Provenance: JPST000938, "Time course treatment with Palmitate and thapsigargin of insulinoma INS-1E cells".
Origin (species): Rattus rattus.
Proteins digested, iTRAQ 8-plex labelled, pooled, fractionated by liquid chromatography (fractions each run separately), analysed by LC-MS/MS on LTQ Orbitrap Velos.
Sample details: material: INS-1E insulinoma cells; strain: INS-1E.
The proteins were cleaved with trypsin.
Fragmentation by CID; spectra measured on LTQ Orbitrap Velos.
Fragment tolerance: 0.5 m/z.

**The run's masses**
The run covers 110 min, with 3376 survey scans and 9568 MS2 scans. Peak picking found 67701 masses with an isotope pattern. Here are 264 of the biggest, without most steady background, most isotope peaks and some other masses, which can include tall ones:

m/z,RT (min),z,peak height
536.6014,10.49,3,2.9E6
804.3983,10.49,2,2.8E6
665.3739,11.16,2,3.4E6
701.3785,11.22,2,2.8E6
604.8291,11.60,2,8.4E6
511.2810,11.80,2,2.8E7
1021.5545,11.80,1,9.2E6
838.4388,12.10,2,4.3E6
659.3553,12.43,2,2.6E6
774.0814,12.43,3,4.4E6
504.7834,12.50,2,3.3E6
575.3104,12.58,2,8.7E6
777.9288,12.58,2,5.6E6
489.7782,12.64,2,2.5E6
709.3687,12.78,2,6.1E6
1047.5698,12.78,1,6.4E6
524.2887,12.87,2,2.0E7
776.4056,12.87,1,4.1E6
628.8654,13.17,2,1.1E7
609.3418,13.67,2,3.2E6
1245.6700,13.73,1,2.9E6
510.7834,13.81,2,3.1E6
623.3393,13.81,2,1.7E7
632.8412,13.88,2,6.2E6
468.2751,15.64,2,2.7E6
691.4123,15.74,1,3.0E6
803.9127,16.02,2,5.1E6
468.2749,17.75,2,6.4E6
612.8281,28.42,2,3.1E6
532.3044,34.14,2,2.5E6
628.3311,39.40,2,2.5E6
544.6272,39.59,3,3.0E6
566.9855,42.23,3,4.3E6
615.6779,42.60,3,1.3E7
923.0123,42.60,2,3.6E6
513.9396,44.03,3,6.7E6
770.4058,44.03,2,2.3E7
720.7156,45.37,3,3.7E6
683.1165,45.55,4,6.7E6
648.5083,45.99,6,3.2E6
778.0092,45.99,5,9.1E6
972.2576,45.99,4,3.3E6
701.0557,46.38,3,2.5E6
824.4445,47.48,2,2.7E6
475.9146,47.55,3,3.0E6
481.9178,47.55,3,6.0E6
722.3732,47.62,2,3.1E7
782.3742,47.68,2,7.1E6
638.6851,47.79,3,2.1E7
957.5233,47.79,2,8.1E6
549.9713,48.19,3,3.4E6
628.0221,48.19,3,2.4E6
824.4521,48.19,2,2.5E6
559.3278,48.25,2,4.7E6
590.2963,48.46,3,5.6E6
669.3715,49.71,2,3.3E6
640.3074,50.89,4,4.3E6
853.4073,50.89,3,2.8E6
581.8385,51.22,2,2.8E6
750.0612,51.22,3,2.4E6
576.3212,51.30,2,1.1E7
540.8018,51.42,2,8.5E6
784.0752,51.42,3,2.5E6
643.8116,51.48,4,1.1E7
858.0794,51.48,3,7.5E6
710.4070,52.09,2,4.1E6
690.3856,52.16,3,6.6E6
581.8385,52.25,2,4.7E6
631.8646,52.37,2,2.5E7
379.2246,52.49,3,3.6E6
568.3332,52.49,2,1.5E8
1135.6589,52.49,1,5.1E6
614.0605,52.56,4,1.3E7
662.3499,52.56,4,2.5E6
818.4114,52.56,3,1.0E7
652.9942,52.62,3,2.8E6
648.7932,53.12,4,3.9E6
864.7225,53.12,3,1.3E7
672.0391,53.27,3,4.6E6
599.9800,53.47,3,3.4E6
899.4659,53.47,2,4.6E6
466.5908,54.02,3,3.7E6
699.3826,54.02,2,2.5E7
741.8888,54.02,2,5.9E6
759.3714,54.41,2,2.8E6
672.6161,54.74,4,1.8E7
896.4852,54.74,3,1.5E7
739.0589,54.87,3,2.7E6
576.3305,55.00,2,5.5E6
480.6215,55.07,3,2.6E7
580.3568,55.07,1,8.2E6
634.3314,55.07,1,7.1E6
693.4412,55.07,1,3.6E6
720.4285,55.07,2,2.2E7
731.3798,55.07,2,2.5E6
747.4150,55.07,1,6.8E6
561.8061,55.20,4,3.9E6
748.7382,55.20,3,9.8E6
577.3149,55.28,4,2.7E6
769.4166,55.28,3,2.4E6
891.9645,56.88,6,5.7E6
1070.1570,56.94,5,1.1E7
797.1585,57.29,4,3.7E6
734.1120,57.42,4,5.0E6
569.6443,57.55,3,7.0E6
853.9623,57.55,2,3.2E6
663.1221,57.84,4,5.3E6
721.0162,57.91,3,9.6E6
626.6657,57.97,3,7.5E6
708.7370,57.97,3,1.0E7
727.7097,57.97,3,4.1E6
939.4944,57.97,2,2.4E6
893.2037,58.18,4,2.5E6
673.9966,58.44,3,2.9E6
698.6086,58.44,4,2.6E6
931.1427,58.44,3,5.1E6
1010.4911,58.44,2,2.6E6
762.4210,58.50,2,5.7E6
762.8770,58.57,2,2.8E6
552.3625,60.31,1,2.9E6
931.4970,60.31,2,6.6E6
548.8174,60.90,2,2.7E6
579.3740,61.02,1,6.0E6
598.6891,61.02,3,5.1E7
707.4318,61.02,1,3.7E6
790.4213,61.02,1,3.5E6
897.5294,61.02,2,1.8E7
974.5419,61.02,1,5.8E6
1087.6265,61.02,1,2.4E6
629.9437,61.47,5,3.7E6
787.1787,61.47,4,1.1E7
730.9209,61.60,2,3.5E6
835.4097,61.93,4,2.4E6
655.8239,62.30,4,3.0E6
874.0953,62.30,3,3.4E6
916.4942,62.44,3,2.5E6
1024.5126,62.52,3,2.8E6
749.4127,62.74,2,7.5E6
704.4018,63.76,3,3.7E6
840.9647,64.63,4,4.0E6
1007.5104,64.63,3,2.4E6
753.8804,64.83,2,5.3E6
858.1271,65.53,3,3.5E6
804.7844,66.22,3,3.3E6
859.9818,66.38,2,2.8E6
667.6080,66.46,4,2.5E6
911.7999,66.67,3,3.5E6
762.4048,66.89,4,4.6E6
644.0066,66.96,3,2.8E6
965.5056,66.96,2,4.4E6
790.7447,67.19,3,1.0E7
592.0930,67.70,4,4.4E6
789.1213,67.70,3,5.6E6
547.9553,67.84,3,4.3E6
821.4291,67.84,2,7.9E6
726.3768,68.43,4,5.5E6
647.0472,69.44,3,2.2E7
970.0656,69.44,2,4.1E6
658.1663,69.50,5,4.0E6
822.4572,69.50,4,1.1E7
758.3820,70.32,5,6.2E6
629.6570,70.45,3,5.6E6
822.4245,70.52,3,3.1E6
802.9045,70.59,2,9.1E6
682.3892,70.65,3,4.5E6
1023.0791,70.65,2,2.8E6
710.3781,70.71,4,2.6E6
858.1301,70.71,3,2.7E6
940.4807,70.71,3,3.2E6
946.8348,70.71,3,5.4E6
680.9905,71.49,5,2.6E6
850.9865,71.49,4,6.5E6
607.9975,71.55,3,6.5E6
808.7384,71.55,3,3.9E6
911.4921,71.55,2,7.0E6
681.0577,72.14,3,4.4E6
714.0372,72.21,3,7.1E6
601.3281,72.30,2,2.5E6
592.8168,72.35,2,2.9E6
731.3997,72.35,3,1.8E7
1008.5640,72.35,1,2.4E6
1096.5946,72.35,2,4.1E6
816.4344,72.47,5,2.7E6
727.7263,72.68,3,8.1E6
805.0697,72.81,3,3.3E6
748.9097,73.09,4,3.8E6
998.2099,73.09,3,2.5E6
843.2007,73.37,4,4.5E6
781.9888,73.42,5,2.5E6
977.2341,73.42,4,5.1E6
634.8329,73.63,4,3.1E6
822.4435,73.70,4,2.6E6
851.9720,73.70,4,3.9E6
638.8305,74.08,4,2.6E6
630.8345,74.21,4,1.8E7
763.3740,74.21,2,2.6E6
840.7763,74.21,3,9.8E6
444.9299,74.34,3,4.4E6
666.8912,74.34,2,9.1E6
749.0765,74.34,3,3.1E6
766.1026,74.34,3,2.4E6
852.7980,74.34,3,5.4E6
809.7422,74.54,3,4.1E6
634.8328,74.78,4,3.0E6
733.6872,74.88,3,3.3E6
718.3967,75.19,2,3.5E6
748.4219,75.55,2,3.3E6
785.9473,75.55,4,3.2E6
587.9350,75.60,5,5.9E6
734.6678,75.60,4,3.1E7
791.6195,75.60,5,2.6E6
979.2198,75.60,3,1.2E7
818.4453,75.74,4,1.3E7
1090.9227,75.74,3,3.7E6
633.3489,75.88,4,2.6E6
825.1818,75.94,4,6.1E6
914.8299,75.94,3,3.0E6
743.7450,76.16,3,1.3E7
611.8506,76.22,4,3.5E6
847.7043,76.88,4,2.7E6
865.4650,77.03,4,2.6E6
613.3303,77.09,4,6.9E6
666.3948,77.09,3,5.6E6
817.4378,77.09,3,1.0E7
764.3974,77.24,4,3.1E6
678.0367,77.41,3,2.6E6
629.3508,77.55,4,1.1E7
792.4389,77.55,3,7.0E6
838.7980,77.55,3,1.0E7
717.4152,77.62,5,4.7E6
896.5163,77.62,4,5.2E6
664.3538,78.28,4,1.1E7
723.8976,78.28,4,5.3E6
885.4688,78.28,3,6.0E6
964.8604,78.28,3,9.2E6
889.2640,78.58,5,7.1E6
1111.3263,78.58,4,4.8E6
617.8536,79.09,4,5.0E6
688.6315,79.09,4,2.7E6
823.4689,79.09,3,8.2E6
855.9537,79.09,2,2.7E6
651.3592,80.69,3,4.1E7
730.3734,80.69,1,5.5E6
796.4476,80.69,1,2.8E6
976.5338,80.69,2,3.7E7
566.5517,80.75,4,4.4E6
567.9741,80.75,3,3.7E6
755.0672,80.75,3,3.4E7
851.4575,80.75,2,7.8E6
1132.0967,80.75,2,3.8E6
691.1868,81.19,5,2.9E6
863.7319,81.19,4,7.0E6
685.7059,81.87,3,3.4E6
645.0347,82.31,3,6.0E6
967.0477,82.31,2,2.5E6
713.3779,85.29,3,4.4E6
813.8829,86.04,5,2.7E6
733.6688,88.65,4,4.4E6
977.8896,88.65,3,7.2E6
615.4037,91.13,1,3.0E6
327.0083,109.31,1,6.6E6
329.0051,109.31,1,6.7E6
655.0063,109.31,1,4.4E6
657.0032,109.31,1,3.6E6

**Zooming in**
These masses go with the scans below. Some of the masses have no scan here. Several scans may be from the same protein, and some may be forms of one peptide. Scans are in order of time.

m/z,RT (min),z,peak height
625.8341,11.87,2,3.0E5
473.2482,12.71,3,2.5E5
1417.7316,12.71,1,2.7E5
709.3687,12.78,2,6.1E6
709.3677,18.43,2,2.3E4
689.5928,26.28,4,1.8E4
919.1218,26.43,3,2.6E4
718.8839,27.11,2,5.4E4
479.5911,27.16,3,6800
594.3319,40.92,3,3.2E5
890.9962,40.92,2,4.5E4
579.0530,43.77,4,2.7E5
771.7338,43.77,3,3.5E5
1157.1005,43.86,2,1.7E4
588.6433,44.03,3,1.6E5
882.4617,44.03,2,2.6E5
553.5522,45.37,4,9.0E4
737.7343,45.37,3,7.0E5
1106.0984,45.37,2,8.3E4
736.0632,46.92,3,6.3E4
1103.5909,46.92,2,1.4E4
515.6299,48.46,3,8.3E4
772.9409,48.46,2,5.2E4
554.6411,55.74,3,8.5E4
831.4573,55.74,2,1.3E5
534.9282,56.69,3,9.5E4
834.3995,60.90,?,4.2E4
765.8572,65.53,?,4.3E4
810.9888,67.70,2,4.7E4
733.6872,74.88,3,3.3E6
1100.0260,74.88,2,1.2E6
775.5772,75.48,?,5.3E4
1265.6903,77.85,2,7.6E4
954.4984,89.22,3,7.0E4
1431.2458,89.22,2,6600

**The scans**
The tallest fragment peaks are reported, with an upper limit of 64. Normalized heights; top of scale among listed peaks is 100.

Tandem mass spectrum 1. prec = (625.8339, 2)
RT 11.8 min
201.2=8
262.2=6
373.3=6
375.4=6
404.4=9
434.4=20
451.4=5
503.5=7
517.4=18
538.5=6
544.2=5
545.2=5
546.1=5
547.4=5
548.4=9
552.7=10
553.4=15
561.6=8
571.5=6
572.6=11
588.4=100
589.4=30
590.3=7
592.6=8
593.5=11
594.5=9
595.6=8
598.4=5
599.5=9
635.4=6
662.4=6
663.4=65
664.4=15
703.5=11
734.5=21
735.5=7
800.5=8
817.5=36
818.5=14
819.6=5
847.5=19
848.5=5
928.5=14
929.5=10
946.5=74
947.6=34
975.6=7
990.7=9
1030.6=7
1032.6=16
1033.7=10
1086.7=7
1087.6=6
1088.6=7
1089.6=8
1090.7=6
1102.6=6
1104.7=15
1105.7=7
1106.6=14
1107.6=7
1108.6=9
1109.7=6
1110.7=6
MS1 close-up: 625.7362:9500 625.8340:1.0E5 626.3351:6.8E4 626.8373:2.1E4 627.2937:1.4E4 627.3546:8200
Peptide candidates: {"(+304.21)-ENDAIQTR": 0.99}
Source protein: Rho-associated protein kinase 2 (Rock2, Q62868, Rattus norvegicus)
Peak annotations: y5 at 588.4, b3 at 663.4, y7 at 817.5, y5+i at 589.4, b4 at 734.5, b1 at 434.4, b5 at 847.5, y4 at 517.4, b3+i at 664.4, y7+i at 818.5, y6 at 703.5, y3 at 404.4, b2 at 548.4, y7-NH3 at 800.5, b4+i at 735.5, b6 at 975.6, a3 at 635.4, y5-NH3 at 571.5, b5+i at 848.5

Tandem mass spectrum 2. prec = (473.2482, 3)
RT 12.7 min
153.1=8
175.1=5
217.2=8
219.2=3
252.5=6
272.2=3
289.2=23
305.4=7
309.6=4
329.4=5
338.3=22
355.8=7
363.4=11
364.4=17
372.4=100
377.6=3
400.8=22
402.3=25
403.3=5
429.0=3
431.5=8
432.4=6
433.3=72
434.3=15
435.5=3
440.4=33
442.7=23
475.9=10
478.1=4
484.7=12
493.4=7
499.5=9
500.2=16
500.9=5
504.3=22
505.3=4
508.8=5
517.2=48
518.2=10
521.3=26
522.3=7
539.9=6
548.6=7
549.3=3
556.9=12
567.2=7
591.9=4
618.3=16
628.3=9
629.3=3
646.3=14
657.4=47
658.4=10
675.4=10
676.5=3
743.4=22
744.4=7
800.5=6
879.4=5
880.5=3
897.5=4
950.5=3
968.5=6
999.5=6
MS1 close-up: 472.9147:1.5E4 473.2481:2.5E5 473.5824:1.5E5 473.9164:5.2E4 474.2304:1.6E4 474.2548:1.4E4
Peptide candidates: {"(+304.21)-QANGPEDLNR": 0.99}
Source protein: Destrin (Dstn, Q7M0E3, Rattus norvegicus)
Peak annotations: y6^2 at 372.4, b1 at 433.3, y4 at 517.2, b4-H2O at 657.4, y3 at 402.3, y2 at 289.2, b6-H2O^2 or b6-NH3^2 at 442.7, y7^2 at 400.8, b4^2 at 338.3, b2 at 504.3, y6 at 743.4, b3 at 618.3, b1+i at 434.3, y5 at 646.3, y6-H2O^2 at 363.4, y4+i at 518.2, b4 at 675.4, b1^2 at 217.2, y9^2 at 493.4, y6+i at 744.4, y7 at 800.5, b7-NH3 at 999.5, y9-NH3 at 968.5, b7^2 at 508.8, y3+i at 403.3, y1 at 175.1, b2+i at 505.3, y2-NH3 at 272.2, b4+i at 676.5

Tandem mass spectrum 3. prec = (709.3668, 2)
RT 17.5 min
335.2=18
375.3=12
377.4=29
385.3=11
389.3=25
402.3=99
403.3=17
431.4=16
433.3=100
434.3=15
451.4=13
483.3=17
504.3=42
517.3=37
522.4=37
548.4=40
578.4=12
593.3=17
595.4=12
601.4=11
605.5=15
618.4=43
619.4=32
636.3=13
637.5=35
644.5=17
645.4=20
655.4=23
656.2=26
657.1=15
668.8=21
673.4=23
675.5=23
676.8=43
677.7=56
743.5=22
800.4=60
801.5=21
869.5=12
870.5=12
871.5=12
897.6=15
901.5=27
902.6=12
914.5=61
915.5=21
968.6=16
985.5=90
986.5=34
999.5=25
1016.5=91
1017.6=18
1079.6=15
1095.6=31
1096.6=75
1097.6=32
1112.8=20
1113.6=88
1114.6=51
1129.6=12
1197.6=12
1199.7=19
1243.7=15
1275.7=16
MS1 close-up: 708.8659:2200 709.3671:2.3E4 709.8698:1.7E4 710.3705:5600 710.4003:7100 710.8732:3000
The same neutral mass as scan 2, at another charge, but 5 min later. Shared peaks include scan 2's b1, b2, b3, b4, y3, y4, y6 and y7.
Peptide candidates: {"(+304.21)-QANGPEDLNR": 0.99}
Source protein: Destrin (Dstn, Q7M0E3, Rattus norvegicus)
Peak annotations: b1 at 433.3, y3 at 402.3, b7 at 1016.5, y9 at 985.5, y8 at 914.5, y7 at 800.4, b3 at 618.4, b2 at 504.3, y4 at 517.3, y9+i at 986.5, b6 at 901.5, b7-NH3 at 999.5, b4 at 675.5, y6 at 743.5, y7+i at 801.5, y8+i at 915.5, b7+i at 1017.6, y3+i at 403.3, b1+i at 434.3, b9 at 1243.7, b6+i at 902.6, b8 at 1129.6, b3-NH3 at 601.4, y3-NH3 at 385.3

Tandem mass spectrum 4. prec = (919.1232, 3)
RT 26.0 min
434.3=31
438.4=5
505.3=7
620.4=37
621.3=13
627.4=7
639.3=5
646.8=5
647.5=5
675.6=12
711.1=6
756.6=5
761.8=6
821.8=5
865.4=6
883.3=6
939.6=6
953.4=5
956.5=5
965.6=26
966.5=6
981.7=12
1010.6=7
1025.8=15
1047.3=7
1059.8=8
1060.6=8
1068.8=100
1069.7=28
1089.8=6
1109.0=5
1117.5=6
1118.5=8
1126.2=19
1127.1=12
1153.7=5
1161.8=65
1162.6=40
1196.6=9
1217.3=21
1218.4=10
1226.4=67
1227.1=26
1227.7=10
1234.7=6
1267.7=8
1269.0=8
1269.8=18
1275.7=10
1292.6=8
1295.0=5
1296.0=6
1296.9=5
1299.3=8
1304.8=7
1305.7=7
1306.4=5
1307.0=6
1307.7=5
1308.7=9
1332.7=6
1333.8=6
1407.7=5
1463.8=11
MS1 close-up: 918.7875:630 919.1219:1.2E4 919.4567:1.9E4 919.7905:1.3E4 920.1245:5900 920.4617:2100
Peptide candidates: {"(+304.21)-EADSSGGGPTATAGPPAAAEEAQRPR": 0.99}
Source protein: MTSS I-BAR domain containing 1 (Mtss1, A0ABK0LKU5, Rattus norvegicus)
Peak annotations: y23^2 at 1068.8, y25^2 at 1161.8, b3 at 620.4, b1 at 434.3, b8 at 965.6, y24^2 at 1126.2, b3+i at 621.3, y13^2 at 675.6, y21^2 at 981.7, b14 at 1463.8, y12-NH3 at 1275.7, y23-H2O^2 at 1059.8, y12 at 1292.6, b2 at 505.3, y9-NH3 at 1010.6, y5 at 627.4, b8+i at 966.5, y14^2 at 711.1, b11 at 1234.7, y13-NH3 at 1332.7, y8 at 956.5, y6 at 756.6

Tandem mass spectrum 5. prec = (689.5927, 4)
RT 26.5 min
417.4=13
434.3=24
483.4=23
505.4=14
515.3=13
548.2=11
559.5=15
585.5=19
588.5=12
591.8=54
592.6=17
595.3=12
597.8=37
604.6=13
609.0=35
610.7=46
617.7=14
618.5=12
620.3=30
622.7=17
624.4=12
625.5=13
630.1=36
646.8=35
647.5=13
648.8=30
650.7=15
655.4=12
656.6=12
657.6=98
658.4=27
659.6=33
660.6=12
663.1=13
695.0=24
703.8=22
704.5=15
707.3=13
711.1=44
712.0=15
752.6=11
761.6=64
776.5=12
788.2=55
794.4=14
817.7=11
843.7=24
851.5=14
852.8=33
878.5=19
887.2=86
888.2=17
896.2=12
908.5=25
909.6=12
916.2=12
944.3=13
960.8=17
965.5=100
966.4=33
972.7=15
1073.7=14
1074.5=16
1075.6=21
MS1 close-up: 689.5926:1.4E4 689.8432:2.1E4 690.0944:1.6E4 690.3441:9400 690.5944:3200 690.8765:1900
Same neutral mass as scan 4, in a different charge state. The peaks in common include scan 4's b1, b2, b3, b8 and y14^2.
Peptide candidates: {"(+304.21)-EADSSGGGPTATAGPPAAAEEAQRPR": 0.90}
Source protein: MTSS I-BAR domain containing 1 (Mtss1, A0ABK0LKU5, Rattus norvegicus)
Peak annotations: b8 at 965.5, y15^2 at 761.6, y14^2 at 711.1, y18^3 at 597.8, b8+i at 966.4, b3 at 620.3, b7 at 908.5, b1 at 434.3, b6 at 851.5, b2 at 505.4, b5 at 794.4, b4 at 707.3, y18^2 at 896.2, b5-H2O at 776.5, b7+i at 909.6

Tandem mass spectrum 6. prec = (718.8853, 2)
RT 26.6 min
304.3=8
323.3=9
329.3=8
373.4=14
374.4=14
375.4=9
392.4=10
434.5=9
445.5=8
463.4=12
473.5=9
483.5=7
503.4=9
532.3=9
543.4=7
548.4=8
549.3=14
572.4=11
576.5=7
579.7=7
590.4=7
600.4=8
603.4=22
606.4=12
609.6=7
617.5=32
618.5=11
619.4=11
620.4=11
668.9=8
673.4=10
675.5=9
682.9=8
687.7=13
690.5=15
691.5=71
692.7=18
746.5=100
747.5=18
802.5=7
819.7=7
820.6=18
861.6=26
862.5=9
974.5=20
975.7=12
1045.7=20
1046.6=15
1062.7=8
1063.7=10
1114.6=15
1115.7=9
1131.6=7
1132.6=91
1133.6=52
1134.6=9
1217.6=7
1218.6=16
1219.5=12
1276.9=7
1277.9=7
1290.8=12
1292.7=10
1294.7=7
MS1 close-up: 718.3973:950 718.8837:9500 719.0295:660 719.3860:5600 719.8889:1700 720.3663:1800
Peptide candidates: {"(+304.21)-SAIDENQLSR": 0.99}
Source protein: Chromatin-remodeling ATPase INO80 (Ino80, D4A6Q6, Rattus norvegicus)
Peak annotations: y6 at 746.5, b4 at 691.5, y5 at 617.5, y7 at 861.6, y9 at 1045.7, y8 at 974.5, y6+i at 747.5, b5 at 820.6, y9+i at 1046.6, b2 at 463.4, y8+i at 975.7, y5+i at 618.5, b1 at 392.4, b4-H2O at 673.4, y4 at 503.4, y7+i at 862.5, a3 at 548.4, b7 at 1062.7, y5-NH3 at 600.4, b5-H2O at 802.5, b3 at 576.5

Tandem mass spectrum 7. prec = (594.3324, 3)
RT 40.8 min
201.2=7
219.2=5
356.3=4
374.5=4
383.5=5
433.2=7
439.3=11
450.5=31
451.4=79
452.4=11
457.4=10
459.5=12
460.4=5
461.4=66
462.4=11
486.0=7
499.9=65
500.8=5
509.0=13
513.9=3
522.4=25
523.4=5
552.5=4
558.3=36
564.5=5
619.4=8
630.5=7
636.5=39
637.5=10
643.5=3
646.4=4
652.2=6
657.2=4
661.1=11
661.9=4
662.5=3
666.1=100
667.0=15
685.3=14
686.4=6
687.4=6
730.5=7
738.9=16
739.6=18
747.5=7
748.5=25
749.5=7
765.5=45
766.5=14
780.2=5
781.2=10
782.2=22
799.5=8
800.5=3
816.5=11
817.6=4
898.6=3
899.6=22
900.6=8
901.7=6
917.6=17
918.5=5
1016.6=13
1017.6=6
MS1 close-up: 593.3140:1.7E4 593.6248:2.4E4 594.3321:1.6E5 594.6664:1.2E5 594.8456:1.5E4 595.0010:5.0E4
Peptide candidates: {"(+304.21)-GVPEETVENAK(+304.21)": 0.99}
Source protein: ATP-dependent RNA helicase (Ddx18, Q5XHY0, Rattus norvegicus)
Peak annotations: b10^2 at 666.1, y1 at 451.4, b2 at 461.4, b7-H2O^2 at 499.9, y4 at 765.5, y3 at 636.5, b3 at 558.3, b6-H2O^2 at 450.5, y4-NH3 at 748.5, y2 at 522.4, b6-H2O at 899.6, b6 at 917.6, y4+i at 766.5, b7^2 at 509.0, b7 at 1016.6, b6^2 at 459.5, y1+i at 452.4, y9^2 at 661.1, b2+i at 462.4, b5 at 816.5, y3+i at 637.5, y3-NH3 at 619.4, b6-H2O+i at 900.6, b9^2 at 630.5, y4-H2O at 747.5, y4-NH3+i at 749.5, b4 at 687.4, b7+i at 1017.6, b6+i at 918.5, b8-H2O^2 at 564.5, y2+i at 523.4, b5+i at 817.6

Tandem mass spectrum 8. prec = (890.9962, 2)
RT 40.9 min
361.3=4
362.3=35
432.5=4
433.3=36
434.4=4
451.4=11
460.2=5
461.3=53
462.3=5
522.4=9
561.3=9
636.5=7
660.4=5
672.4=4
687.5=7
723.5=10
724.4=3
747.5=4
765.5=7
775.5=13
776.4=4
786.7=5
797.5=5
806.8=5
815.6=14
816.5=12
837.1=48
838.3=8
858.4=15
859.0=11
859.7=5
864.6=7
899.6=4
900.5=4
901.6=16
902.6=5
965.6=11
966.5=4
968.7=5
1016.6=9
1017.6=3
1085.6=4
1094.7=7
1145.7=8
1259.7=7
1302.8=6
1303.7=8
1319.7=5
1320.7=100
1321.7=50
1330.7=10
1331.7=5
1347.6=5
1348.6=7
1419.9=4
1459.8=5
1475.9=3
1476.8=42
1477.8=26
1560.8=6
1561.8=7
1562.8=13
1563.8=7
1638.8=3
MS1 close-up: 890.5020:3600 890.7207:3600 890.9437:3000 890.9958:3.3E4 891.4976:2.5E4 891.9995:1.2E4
The same neutral mass as scan 7, at another charge and at about the same time. The peaks in common include scan 7's b2, b4, b5, b7, y1, y2, y3 and y4.
Peptide candidates: {"(+304.21)-GVPEETVENAK(+304.21)": 0.99}
Source protein: ATP-dependent RNA helicase (Ddx18, Q5XHY0, Rattus norvegicus)
Peak annotations: y9 at 1320.7, b2 at 461.3, y9+i at 1321.7, a2 or y1-H2O at 433.3, b1 at 362.3, b5 at 816.5, y6 at 965.6, y1 at 451.4, b10 at 1330.7, b7 at 1016.6, y2 at 522.4, b8 at 1145.7, y9-NH3 at 1303.7, y3 at 636.5, y5 at 864.6, y7 at 1094.7, b9 at 1259.7, y4 at 765.5, b4 at 687.5, b2+i at 462.3, b10+i at 1331.7, b6-H2O at 899.6, y4-H2O at 747.5, y10 at 1419.9, y6+i at 966.5, b7+i at 1017.6

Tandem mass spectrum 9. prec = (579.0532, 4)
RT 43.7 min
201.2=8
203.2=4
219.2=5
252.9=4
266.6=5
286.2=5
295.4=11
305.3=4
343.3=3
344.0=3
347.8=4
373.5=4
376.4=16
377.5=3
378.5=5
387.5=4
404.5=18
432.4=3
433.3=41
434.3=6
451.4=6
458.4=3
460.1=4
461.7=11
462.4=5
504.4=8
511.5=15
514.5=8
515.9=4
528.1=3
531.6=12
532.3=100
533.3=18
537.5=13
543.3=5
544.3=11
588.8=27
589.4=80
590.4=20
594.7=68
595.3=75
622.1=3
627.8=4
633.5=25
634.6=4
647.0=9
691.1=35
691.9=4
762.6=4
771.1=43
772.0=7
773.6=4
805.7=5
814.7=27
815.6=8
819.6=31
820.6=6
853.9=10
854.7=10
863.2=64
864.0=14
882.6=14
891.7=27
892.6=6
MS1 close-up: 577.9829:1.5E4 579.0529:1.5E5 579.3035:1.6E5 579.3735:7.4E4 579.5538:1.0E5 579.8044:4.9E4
Peptide candidates: {"(+304.21)-AGVGPSC(+57.02)DDEVDLK(+304.21)SR": 0.99}
Source protein: Alpha-ketoglutarate-dependent dioxygenase FTO (Fto, Q2A121, Rattus norvegicus)
Peak annotations: b3 at 532.3, b4 at 589.4, y13^3 at 594.7, y12^2 at 863.2, y10^2 at 771.1, b2 at 433.3, y9^2 at 691.1, y13^2 at 891.7, y11^2 at 814.7, y8^2 at 633.5, b4+i at 590.4, b3+i at 533.3, y4^2 at 404.5, b1 at 376.4, y6^2 at 511.5, y13-H2O^2 at 882.6, b4^2 at 295.4, y12-H2O^2 at 853.9, b10^2 or y15^3 at 647.0, a3 at 504.4, b2+i at 434.3, b6 at 773.6, b1+i at 377.5

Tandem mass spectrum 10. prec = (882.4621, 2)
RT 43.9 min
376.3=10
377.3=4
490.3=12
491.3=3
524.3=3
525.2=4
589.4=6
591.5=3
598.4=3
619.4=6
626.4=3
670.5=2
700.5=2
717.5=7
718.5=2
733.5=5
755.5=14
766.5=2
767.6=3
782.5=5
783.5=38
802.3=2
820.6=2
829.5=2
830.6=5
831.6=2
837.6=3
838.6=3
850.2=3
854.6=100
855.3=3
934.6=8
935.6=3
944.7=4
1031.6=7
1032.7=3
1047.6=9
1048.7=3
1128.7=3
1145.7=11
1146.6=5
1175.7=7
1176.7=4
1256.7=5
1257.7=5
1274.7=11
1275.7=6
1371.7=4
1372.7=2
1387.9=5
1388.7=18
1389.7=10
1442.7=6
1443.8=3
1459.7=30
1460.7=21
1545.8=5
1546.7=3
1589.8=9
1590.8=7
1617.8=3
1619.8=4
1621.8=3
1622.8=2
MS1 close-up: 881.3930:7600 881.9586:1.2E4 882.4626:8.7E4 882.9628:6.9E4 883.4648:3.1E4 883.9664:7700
Peptide candidates: {"(+304.21)-ANENSNIQVLSDR": 0.99}
Source protein: Pre-mRNA 3'-end-processing factor FIP1 (Fip1l1, Q5U317, Rattus norvegicus)
Peak annotations: y12 at 1388.7, y4 or b2 at 490.3, y10 at 1145.7, y11 or b9 at 1274.7, y12+i at 1389.7, b1 at 376.3, b12 at 1589.8, b7 at 1047.6, b6 at 934.6, y9 at 1031.6, b12+i at 1590.8, y6 at 717.5, b8 at 1175.7, b3 at 619.4, y5 at 589.4, y10+i at 1146.6, b4 at 733.5, y7 at 830.6, b10 at 1387.9, y12-NH3 at 1371.7, b8+i at 1176.7, y9+i at 1032.7, b7+i at 1048.7, a3 at 591.5, b6+i at 935.6, y6-NH3 at 700.5, y6+i at 718.5, y12-NH3+i at 1372.7, b5 at 820.6, y7+i at 831.6

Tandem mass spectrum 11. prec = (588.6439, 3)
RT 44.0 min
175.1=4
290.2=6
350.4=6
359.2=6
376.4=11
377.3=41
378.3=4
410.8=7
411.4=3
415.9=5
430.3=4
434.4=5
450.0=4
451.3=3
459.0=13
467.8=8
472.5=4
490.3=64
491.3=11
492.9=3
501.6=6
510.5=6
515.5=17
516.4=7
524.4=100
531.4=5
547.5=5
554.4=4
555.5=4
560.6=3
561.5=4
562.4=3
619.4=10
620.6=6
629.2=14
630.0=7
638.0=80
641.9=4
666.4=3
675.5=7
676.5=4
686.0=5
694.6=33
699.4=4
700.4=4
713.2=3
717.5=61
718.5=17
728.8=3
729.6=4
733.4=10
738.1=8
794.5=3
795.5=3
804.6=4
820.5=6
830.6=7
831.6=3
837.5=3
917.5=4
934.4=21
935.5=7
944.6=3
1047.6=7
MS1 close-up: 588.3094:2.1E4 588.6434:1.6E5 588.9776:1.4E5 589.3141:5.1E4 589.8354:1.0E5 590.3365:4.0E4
Same neutral mass as scan 10, at another charge and at about the same time. The peaks in common include scan 10's b1, b3, b4, b5, b6, b7, y6 and y7.
Peptide candidates: {"(+304.21)-ANENSNIQVLSDR": 0.99}
Source protein: Pre-mRNA 3'-end-processing factor FIP1 (Fip1l1, Q5U317, Rattus norvegicus)
Peak annotations: b7^2 at 524.4, y11^2 or b9^2 at 638.0, y4 or b2 at 490.3, y6 at 717.5, y3 at 377.3, b10^2 at 694.6, b6 at 934.4, y6+i at 718.5, b7-H2O^2 at 515.5, b6-H2O^2 at 459.0, b1 at 376.4, b3 at 619.4, b4 at 733.4, b11^2 at 738.1, b6^2 at 467.8, b6+i at 935.5, y7 at 830.6, b7 at 1047.6, b5 at 820.5, y2 at 290.2, y7^2 at 415.9, y6-H2O at 699.4, y3+i at 378.3, y1 at 175.1, y7+i at 831.6, y8 at 944.6

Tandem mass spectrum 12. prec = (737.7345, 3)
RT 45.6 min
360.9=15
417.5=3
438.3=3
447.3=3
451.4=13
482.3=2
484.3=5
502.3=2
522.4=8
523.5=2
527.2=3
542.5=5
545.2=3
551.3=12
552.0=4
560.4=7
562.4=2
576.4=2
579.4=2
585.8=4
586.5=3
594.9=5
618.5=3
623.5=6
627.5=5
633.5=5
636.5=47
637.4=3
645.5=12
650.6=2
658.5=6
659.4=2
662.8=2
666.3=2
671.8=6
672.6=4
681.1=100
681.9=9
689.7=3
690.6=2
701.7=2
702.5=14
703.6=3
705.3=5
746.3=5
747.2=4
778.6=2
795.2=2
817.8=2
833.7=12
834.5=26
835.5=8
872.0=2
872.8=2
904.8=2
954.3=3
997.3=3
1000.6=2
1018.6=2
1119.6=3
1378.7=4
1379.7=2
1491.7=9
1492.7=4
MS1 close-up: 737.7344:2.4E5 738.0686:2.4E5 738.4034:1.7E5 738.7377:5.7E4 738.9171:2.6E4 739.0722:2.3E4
Peptide candidates: {"(+304.21)-AAEEEPSTSTAIPTAK(+304.21)": 0.99}
Source protein: RING-type E3 ubiquitin-protein ligase PPIL2 (Ppil2, A6JSN3, Rattus norvegicus)
Peak annotations: b11-H2O^2 at 681.1, b5 at 834.5, y4^2 at 360.9, y4-H2O at 702.5, y1 at 451.4, b8-H2O^2 at 551.3, y5 at 833.7, b10-H2O^2 at 645.5, b12 at 1491.7, y2 at 522.4, b5+i at 835.5, b8^2 at 560.4, y3 at 623.5, b9-H2O^2 at 594.9, b4 at 705.3, b12+i at 1492.7, b11 at 1378.7, b8 at 1119.6, y5^2 at 417.5, b2 at 447.3, b11+i at 1379.7, y6 at 904.8, b3 at 576.4, y2+i at 523.5, b7 at 1018.6

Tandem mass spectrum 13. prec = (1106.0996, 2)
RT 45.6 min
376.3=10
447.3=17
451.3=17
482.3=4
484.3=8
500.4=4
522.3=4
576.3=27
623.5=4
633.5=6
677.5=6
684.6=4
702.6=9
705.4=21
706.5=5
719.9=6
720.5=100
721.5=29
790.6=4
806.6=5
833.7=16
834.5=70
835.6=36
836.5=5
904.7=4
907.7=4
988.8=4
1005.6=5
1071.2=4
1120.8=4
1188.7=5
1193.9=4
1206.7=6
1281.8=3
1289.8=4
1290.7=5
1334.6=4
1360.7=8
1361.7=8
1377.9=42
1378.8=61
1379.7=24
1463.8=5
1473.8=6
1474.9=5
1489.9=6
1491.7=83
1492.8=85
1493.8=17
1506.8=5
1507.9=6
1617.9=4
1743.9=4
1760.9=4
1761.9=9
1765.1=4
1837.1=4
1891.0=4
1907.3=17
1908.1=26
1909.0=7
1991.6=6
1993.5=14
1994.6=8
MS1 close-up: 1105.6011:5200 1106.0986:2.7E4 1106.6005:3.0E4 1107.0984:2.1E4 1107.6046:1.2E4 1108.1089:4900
Same neutral mass as scan 12, at another charge and at about the same time. The peaks in common include scan 12's b5, b11, b12, y1, y2, y3, y5 and y6.
Peptide candidates: {"(+304.21)-AAEEEPSTSTAIPTAK(+304.21)": 0.99}
Source protein: RING-type E3 ubiquitin-protein ligase PPIL2 (Ppil2, A6JSN3, Rattus norvegicus)
Peak annotations: y4 at 720.5, b12+i at 1492.8, b12 at 1491.7, b5 at 834.5, b11 at 1378.8, y11 at 1377.9, b5+i at 835.6, y4+i at 721.5, b3 at 576.3, b11+i at 1379.7, b4 at 705.4, y1 at 451.3, b2 at 447.3, y5 at 833.7, b1 at 376.3, y4-H2O at 702.6, b11-H2O at 1360.7, b12-H2O at 1473.8, y12-NH3 at 1489.9, a4 at 677.5, b9 at 1206.7, b12-H2O+i at 1474.9, b4+i at 706.5, y12 at 1506.8, y7 at 1005.6, b9-H2O at 1188.7, a12 at 1463.8, y9 at 1193.9, y3 at 623.5, y2 at 522.3, b10-H2O at 1289.8, y6 at 904.7, b15-NH3 at 1743.9, y13-H2O at 1617.9, b15 at 1760.9

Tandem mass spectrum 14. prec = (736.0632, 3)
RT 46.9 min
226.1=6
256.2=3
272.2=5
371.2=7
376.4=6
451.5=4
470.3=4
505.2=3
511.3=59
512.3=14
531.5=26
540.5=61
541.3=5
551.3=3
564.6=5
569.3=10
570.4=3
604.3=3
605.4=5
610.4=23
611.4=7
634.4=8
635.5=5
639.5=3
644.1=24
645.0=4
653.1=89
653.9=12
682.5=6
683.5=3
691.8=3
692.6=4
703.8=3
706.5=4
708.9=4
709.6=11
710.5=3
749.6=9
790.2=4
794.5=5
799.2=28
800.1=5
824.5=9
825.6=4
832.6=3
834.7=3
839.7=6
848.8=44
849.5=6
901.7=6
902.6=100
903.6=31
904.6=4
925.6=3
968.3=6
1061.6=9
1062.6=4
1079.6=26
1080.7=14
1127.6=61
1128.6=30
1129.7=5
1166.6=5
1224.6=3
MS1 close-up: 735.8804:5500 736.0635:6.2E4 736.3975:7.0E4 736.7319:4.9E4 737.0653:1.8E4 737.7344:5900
Peptide candidates: {"(+304.21)-ATQEPAPQPGTDVVPAAPR": 0.99}
Source protein: FLYWCH-type zinc finger-containing protein 1 (rCG_33321, A6HCM1, Rattus norvegicus)
Peak annotations: b6 at 902.6, y13^2 at 653.1, y11^2 at 540.5, b8 at 1127.6, y5 at 511.3, b14^2 at 848.8, b6+i at 903.6, b8+i at 1128.6, b13^2 at 799.2, y11 at 1079.6, y11-H2O^2 at 531.5, y13-H2O^2 at 644.1, y6 at 610.4, y11+i at 1080.7, y5+i at 512.3, y7 at 709.6, y8 at 824.5, y11-H2O at 1061.6, b12^2 at 749.6, y6+i at 611.4, b1 at 376.4, b3 at 605.4, y2 at 272.2, y8+i at 825.6, y5^2 at 256.2, y9 at 925.6, b9 at 1224.6, y7+i at 710.5

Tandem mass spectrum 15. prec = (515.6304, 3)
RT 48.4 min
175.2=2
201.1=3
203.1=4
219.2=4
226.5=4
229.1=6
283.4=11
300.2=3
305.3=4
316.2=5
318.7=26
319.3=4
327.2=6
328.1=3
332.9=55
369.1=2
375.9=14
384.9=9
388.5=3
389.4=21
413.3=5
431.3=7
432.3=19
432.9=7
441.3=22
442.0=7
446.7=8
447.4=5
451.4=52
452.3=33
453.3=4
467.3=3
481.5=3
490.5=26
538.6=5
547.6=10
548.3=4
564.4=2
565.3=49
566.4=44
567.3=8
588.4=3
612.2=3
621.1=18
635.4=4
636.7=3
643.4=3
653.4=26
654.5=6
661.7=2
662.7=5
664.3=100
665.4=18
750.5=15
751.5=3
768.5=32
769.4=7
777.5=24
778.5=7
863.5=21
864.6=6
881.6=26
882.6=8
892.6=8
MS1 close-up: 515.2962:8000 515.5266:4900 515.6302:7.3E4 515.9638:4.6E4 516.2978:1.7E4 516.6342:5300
Peptide candidates: {"(+304.21)-M(+15.99)LVLDSDK(+304.21)": 0.99}
Source protein: Mitogen-activated protein kinase 14 (Mapk14, Q56A33, Rattus norvegicus)
Peak annotations: b3 at 664.3, b3^2 at 332.9, y1 at 451.4, b2 at 565.3, y2 at 566.4, y4 at 768.5, b6^2 at 490.5, y3 at 653.4, y5 at 881.6, b4 at 777.5, y5^2 at 441.3, b4^2 at 389.4, y5-H2O at 863.5, y5-H2O^2 at 432.3, b3+i at 665.4, y4-H2O at 750.5, y4-H2O^2 at 375.9, b2^2 at 283.4, y7^2 at 547.6, y4^2 at 384.9, b5^2 at 446.7, b5 at 892.6, y5+i at 882.6, y2+i at 567.3, y4+i at 769.4, b4+i at 778.5, y5-H2O+i at 864.6, y3+i at 654.5, y3-H2O at 635.4

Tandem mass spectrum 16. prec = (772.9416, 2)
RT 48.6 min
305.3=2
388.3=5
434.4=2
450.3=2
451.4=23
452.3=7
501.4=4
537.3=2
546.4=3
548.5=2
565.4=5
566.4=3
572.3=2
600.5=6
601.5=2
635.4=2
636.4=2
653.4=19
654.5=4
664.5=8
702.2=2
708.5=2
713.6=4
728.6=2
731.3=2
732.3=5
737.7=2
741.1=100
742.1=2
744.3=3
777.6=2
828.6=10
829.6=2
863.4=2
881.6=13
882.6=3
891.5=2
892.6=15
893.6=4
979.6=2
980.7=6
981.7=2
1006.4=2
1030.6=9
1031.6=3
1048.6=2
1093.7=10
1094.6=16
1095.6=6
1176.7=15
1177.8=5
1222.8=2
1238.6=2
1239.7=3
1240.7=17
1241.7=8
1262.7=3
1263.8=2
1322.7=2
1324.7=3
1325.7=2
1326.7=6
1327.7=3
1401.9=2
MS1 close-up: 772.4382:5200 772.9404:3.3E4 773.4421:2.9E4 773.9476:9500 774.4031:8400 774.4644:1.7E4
The same neutral mass as scan 15, at another charge and at about the same time. Shared peaks include that scan's b2, b3, b4, b5, y1, y2, y3 and y5.
Peptide candidates: {"(+304.21)-M(+15.99)LVLDSDK(+304.21)": 0.99}
Source protein: Mitogen-activated protein kinase 14 (Mapk14, Q56A33, Rattus norvegicus)
Peak annotations: y1 at 451.4, y3 at 653.4, b7 at 1094.6, b5 at 892.6, y5 at 881.6, y7 at 1093.7, b3 at 664.5, b1 at 452.3, b7+i at 1095.6, y6 at 980.7, b2 at 565.4, b5+i at 893.6, y3+i at 654.5, y5+i at 882.6, y2 at 566.4, b4 at 777.6, a2 at 537.3, y6+i at 981.7, b6 at 979.6

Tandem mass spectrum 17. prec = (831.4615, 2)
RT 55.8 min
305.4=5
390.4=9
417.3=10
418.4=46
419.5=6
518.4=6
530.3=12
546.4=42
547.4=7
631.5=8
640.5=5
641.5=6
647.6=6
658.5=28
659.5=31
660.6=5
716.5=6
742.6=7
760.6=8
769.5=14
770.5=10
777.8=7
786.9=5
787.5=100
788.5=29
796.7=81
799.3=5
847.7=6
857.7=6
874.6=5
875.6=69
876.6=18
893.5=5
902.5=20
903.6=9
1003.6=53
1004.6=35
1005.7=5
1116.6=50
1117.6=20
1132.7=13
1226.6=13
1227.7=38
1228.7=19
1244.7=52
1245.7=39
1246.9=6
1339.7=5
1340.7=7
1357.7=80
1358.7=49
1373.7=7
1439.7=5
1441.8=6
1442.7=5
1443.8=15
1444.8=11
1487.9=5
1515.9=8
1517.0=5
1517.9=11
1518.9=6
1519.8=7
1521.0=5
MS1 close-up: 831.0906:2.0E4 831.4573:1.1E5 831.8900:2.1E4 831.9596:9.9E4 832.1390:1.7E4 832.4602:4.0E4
Peptide candidates: {"(+304.21)-LQLTDEQLQNR": 0.99}
Source protein: von Willebrand factor A domain-containing protein 8 (Vwa8, A0A0G2K3W1, Rattus norvegicus)
Peak annotations: y6 at 787.5, b5 at 875.6, y8 at 1003.6, y10 at 1244.7, y9 at 1116.6, b1 at 418.4, b2 at 546.4, y10+i at 1245.7, y10-NH3 or b8-H2O at 1227.7, b3 at 659.5, y6+i at 788.5, y5 at 658.5, y9+i at 1117.6, y7 at 902.5, b5+i at 876.6, y6-H2O at 769.5, y10-H2O at 1226.6, b7 at 1132.7, y4 at 530.3, y3 at 417.3, a1 at 390.4, y7+i at 903.6, b4 at 760.6, a3 at 631.5, b4-H2O at 742.6, b2+i at 547.4, b9 at 1373.7, b5-H2O at 857.7, a2 at 518.4, b1+i at 419.5, b3+i at 660.6, y5-H2O at 640.5, b10 at 1487.9

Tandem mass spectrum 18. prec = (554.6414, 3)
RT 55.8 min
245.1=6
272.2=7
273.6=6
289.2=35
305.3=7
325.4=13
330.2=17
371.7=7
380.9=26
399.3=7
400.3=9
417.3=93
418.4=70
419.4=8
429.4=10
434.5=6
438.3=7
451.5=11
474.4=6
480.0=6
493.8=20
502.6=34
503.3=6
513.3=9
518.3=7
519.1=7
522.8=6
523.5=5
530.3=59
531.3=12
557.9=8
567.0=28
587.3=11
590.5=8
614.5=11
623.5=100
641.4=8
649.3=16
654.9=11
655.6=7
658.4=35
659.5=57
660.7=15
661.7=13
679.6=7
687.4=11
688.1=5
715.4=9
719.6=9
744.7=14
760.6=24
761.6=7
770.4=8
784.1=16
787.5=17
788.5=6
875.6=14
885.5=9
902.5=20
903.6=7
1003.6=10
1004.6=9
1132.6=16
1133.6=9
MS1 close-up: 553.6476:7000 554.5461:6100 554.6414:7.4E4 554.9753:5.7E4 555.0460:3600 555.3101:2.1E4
The same neutral mass as scan 17, in a different charge state and at about the same time. Recurring here: scan 17's b5, b7, y3, y4, y5, y6, y7 and y8.
Peptide candidates: {"(+304.21)-LQLTDEQLQNR": 0.99}
Source protein: von Willebrand factor A domain-containing protein 8 (Vwa8, A0A0G2K3W1, Rattus norvegicus)
Peak annotations: b8^2 at 623.5, y3 at 417.3, y4 at 530.3, b3 at 659.5, y2 at 289.2, y5 at 658.4, y8^2 at 502.6, b7^2 at 567.0, b4 at 760.6, y7 at 902.5, y6 at 787.5, b7 at 1132.6, b3+i at 660.7, b10^2 at 744.7, b5 at 875.6, y4+i at 531.3, b9^2 at 687.4, b5-H2O^2 at 429.4, y8 at 1003.6, y7-NH3 at 885.5, y3-NH3 at 400.3, b7+i at 1133.6, y4-NH3 at 513.3, y6-NH3 at 770.4, b3-H2O at 641.4, b7-H2O^2 at 557.9, a2 at 518.3, y2-NH3 at 272.2, b4+i at 761.6, y7+i at 903.6, b5^2 at 438.3, y3-H2O at 399.3, y6+i at 788.5

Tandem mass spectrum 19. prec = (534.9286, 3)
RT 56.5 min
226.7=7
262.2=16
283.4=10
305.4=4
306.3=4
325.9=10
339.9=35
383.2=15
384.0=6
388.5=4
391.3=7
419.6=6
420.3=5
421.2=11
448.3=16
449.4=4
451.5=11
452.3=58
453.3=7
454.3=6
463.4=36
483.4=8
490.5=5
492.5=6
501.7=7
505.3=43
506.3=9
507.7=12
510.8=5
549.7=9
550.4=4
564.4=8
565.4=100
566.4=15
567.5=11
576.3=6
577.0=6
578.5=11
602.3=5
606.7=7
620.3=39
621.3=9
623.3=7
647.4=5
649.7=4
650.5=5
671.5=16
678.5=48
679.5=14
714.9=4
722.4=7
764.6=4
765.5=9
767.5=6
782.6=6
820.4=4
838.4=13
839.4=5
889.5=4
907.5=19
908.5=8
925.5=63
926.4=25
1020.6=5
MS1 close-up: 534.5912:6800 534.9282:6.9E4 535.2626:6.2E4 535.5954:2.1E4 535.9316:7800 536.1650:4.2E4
Peptide candidates: {"(+304.21)-M(+15.99)LLSW(+31.99)DGGESR": 0.90}
Source protein: Fam91a1 protein (Fam91a1, B2RYP3, Rattus norvegicus)
Peak annotations: b2 at 565.4, y8 at 925.5, b1 at 452.3, b3 at 678.5, y5 at 505.3, y6 at 620.3, y8^2 at 463.4, b3^2 at 339.9, y8+i at 926.4, y8-H2O at 907.5, y4 at 448.3, b9^2 at 671.5, y2 at 262.2, b2+i at 566.4, b3+i at 679.5, y7 at 838.4, b7^2 at 578.5, b2^2 at 283.4, y6+i at 621.3, y5+i at 506.3, b6^2 at 549.7, b4 at 765.5, b5-H2O^2 at 483.4, y8-H2O+i at 908.5, b1+i at 453.3, y3 at 391.3, y10^2 at 576.3, y7+i at 839.4, a3 at 650.5, y6-H2O at 602.3, y4+i at 449.4, y7-H2O at 820.4, b10^2 at 714.9

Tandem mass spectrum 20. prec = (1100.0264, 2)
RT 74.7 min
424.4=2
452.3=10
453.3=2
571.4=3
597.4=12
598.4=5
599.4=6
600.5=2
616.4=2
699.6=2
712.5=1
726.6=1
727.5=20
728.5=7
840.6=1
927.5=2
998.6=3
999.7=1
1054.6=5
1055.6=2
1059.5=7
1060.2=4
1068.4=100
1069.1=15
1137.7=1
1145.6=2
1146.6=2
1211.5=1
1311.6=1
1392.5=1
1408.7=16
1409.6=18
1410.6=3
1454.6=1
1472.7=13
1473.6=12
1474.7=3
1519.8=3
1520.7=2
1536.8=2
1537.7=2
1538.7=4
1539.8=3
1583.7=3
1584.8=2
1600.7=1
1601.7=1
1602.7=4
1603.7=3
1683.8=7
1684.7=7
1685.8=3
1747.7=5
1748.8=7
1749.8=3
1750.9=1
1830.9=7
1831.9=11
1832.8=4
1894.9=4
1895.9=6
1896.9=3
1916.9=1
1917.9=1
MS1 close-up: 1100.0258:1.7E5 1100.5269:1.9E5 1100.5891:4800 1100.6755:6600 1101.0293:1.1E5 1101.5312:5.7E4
Peptide candidates: {"(+304.21)-FFQPTEM(+15.99)ASQDFFQR": 0.99}
Source protein: AP-2 complex subunit alpha-2 (Ap2a2, P18484, Rattus norvegicus)
Peak annotations: b3 at 727.5, y12 at 1472.7, y4 at 597.4, y12+i at 1473.6, b1 at 452.3, b3+i at 728.5, b2 at 599.4, b6 at 1054.6, y4+i at 598.4, y14 at 1747.7, b11 at 1602.7, b11+i at 1603.7, b13 at 1896.9, a2 at 571.4, y8 at 998.6, y13-NH3 at 1583.7, a1 at 424.4, y7 at 927.5, y9 at 1145.6, b2+i at 600.5, b6+i at 1055.6, b1+i at 453.3, y8+i at 999.7

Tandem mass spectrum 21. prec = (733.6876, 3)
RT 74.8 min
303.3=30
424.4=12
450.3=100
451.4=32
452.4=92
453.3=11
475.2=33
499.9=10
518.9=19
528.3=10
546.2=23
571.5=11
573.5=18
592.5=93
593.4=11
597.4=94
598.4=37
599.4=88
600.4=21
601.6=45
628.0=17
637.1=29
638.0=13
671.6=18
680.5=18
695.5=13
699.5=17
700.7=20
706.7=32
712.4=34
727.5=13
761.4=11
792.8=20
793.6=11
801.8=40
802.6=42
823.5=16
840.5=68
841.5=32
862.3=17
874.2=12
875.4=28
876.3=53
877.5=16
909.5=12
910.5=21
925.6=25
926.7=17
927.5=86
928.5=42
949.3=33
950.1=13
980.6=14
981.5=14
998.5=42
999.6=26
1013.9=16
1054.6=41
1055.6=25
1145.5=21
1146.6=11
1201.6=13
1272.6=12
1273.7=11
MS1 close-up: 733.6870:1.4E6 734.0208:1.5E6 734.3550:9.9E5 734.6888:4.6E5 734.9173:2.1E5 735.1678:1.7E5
Same neutral mass as scan 20, at another charge and at about the same time. Shared peaks include scan 20's b1, b2, b3, b6, y4, y7, y8 and y9.
Peptide candidates: {"(+304.21)-FFQPTEM(+15.99)ASQDFFQR": 0.99}
Source protein: AP-2 complex subunit alpha-2 (Ap2a2, P18484, Rattus norvegicus)
Peak annotations: y3 at 450.3, y4 at 597.4, b7-H2O^2 at 592.5, b1 at 452.4, b2 at 599.4, y7 at 927.5, y6 at 840.5, b7^2 at 601.6, y7+i at 928.5, y8 at 998.5, b6 at 1054.6, b11^2 at 801.8, y4+i at 598.4, y5 at 712.4, b13^2 at 949.3, y3+i at 451.4, y6+i at 841.5, y2 at 303.3, b8^2 at 637.1, b12^2 at 875.4, y8+i at 999.6, b6+i at 1055.6, b5 at 925.6, y9 at 1145.5, b2+i at 600.4, y7-NH3 at 910.5, y9^2 at 573.5, b9-H2O^2 at 671.6, b9^2 at 680.5, a3 at 699.5, b5+i at 926.7, b8-H2O^2 at 628.0, y6-NH3 at 823.5, y8-H2O at 980.6, b7 at 1201.6, b3 at 727.5, a1 at 424.4, b8 at 1272.6, y7-H2O at 909.5, y9+i at 1146.6, b1+i at 453.3, b8+i at 1273.7, a2 at 571.5, y8^2 at 499.9

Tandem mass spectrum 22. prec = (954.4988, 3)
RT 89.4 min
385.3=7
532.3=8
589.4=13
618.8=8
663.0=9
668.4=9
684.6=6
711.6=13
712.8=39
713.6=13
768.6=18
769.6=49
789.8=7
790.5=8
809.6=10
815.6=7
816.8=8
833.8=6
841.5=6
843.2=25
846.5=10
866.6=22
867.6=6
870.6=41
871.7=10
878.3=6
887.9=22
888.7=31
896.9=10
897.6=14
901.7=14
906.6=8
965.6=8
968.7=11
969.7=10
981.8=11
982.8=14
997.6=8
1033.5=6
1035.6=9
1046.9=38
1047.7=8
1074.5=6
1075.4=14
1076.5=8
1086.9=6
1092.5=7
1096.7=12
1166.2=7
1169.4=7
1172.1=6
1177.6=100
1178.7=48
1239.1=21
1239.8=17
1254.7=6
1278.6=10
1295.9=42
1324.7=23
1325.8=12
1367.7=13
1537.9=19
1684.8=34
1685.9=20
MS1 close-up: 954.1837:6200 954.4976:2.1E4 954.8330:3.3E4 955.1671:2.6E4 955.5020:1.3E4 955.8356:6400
Peptide candidates: {"(+304.21)-SLFAM(+15.99)PETGIGLFPDVGGGYFLPR": 0.99}
Source protein: 3-hydroxyisobutyryl-CoA hydrolase, mitochondrial (Hibch, Q5XIE6, Rattus norvegicus)
Peak annotations: y11 at 1177.6, b12^2 at 769.6, y11+i at 1178.7, b22^2 at 1295.9, b5 at 870.6, b11^2 at 712.8, b18-H2O^2 at 1046.9, b13 at 1684.8, b13^2 at 843.2, y12 at 1324.7, y8 at 866.6, b21^2 at 1239.1, b13+i at 1685.9, b12 at 1537.9, b10 at 1367.7, y11^2 at 589.4, y21-H2O^2 or b7 at 1096.7, y12+i at 1325.8, b5+i at 871.7, y7 at 809.6, y12^2 at 663.0, y4 at 532.3, y9 at 965.6, y3 at 385.3, y8+i at 867.6, b9 at 1254.7

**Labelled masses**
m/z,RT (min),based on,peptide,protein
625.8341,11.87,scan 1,(+304.21)-ENDAIQTR,Rock2
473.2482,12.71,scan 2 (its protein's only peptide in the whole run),(+304.21)-QANGPEDLNR,Dstn (rests on one peptide)
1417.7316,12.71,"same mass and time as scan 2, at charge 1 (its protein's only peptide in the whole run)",(+304.21)-QANGPEDLNR,Dstn (rests on one peptide)
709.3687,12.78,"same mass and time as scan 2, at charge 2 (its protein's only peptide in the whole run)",(+304.21)-QANGPEDLNR,Dstn (rests on one peptide)
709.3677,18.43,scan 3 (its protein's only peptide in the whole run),(+304.21)-QANGPEDLNR,Dstn (rests on one peptide)
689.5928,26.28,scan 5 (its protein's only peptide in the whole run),(+304.21)-EADSSGGGPTATAGPPAAAEEAQRPR,Mtss1 (rests on one peptide)
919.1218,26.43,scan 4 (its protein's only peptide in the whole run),(+304.21)-EADSSGGGPTATAGPPAAAEEAQRPR,Mtss1 (rests on one peptide)
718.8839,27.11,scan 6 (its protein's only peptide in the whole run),(+304.21)-SAIDENQLSR,Ino80 (rests on one peptide)
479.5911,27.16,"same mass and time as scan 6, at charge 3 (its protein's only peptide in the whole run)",(+304.21)-SAIDENQLSR,Ino80 (rests on one peptide)
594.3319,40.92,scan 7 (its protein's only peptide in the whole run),(+304.21)-GVPEETVENAK(+304.21),Ddx18 (rests on one peptide)
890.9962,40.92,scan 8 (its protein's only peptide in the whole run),(+304.21)-GVPEETVENAK(+304.21),Ddx18 (rests on one peptide)
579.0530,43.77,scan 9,(+304.21)-AGVGPSC(+57.02)DDEVDLK(+304.21)SR,Fto
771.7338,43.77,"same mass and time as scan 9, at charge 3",(+304.21)-AGVGPSC(+57.02)DDEVDLK(+304.21)SR,Fto
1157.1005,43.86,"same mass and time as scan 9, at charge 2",(+304.21)-AGVGPSC(+57.02)DDEVDLK(+304.21)SR,Fto
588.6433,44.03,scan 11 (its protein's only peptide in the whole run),(+304.21)-ANENSNIQVLSDR,Fip1l1 (rests on one peptide)
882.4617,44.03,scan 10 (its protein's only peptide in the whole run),(+304.21)-ANENSNIQVLSDR,Fip1l1 (rests on one peptide)
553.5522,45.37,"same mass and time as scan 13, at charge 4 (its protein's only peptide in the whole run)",(+304.21)-AAEEEPSTSTAIPTAK(+304.21),Ppil2 (rests on one peptide)
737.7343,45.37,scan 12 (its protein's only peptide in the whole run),(+304.21)-AAEEEPSTSTAIPTAK(+304.21),Ppil2 (rests on one peptide)
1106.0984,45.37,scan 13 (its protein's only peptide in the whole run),(+304.21)-AAEEEPSTSTAIPTAK(+304.21),Ppil2 (rests on one peptide)
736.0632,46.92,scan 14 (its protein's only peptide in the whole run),(+304.21)-ATQEPAPQPGTDVVPAAPR,FLYWCH-type zinc finger-containing protein 1 (A6HCM1) (rests on one peptide)
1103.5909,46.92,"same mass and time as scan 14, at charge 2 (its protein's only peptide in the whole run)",(+304.21)-ATQEPAPQPGTDVVPAAPR,FLYWCH-type zinc finger-containing protein 1 (A6HCM1) (rests on one peptide)
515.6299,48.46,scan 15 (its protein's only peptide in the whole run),(+304.21)-M(+15.99)LVLDSDK(+304.21),Mapk14 (rests on one peptide)
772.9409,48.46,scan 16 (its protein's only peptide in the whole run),(+304.21)-M(+15.99)LVLDSDK(+304.21),Mapk14 (rests on one peptide)
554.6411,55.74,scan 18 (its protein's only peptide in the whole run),(+304.21)-LQLTDEQLQNR,Vwa8 (rests on one peptide)
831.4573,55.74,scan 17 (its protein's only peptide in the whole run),(+304.21)-LQLTDEQLQNR,Vwa8 (rests on one peptide)
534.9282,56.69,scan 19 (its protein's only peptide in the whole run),(+304.21)-M(+15.99)LLSW(+31.99)DGGESR,Fam91a1 (rests on one peptide)
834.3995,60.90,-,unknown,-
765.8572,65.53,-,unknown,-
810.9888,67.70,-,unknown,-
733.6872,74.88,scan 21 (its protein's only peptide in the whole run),(+304.21)-FFQPTEM(+15.99)ASQDFFQR,Ap2a2 (rests on one peptide)
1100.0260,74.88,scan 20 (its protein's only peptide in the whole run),(+304.21)-FFQPTEM(+15.99)ASQDFFQR,Ap2a2 (rests on one peptide)
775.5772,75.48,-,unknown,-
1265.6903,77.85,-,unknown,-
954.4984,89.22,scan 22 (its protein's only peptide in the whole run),(+304.21)-SLFAM(+15.99)PETGIGLFPDVGGGYFLPR,Hibch (rests on one peptide)
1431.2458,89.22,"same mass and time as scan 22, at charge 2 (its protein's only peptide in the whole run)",(+304.21)-SLFAM(+15.99)PETGIGLFPDVGGGYFLPR,Hibch (rests on one peptide)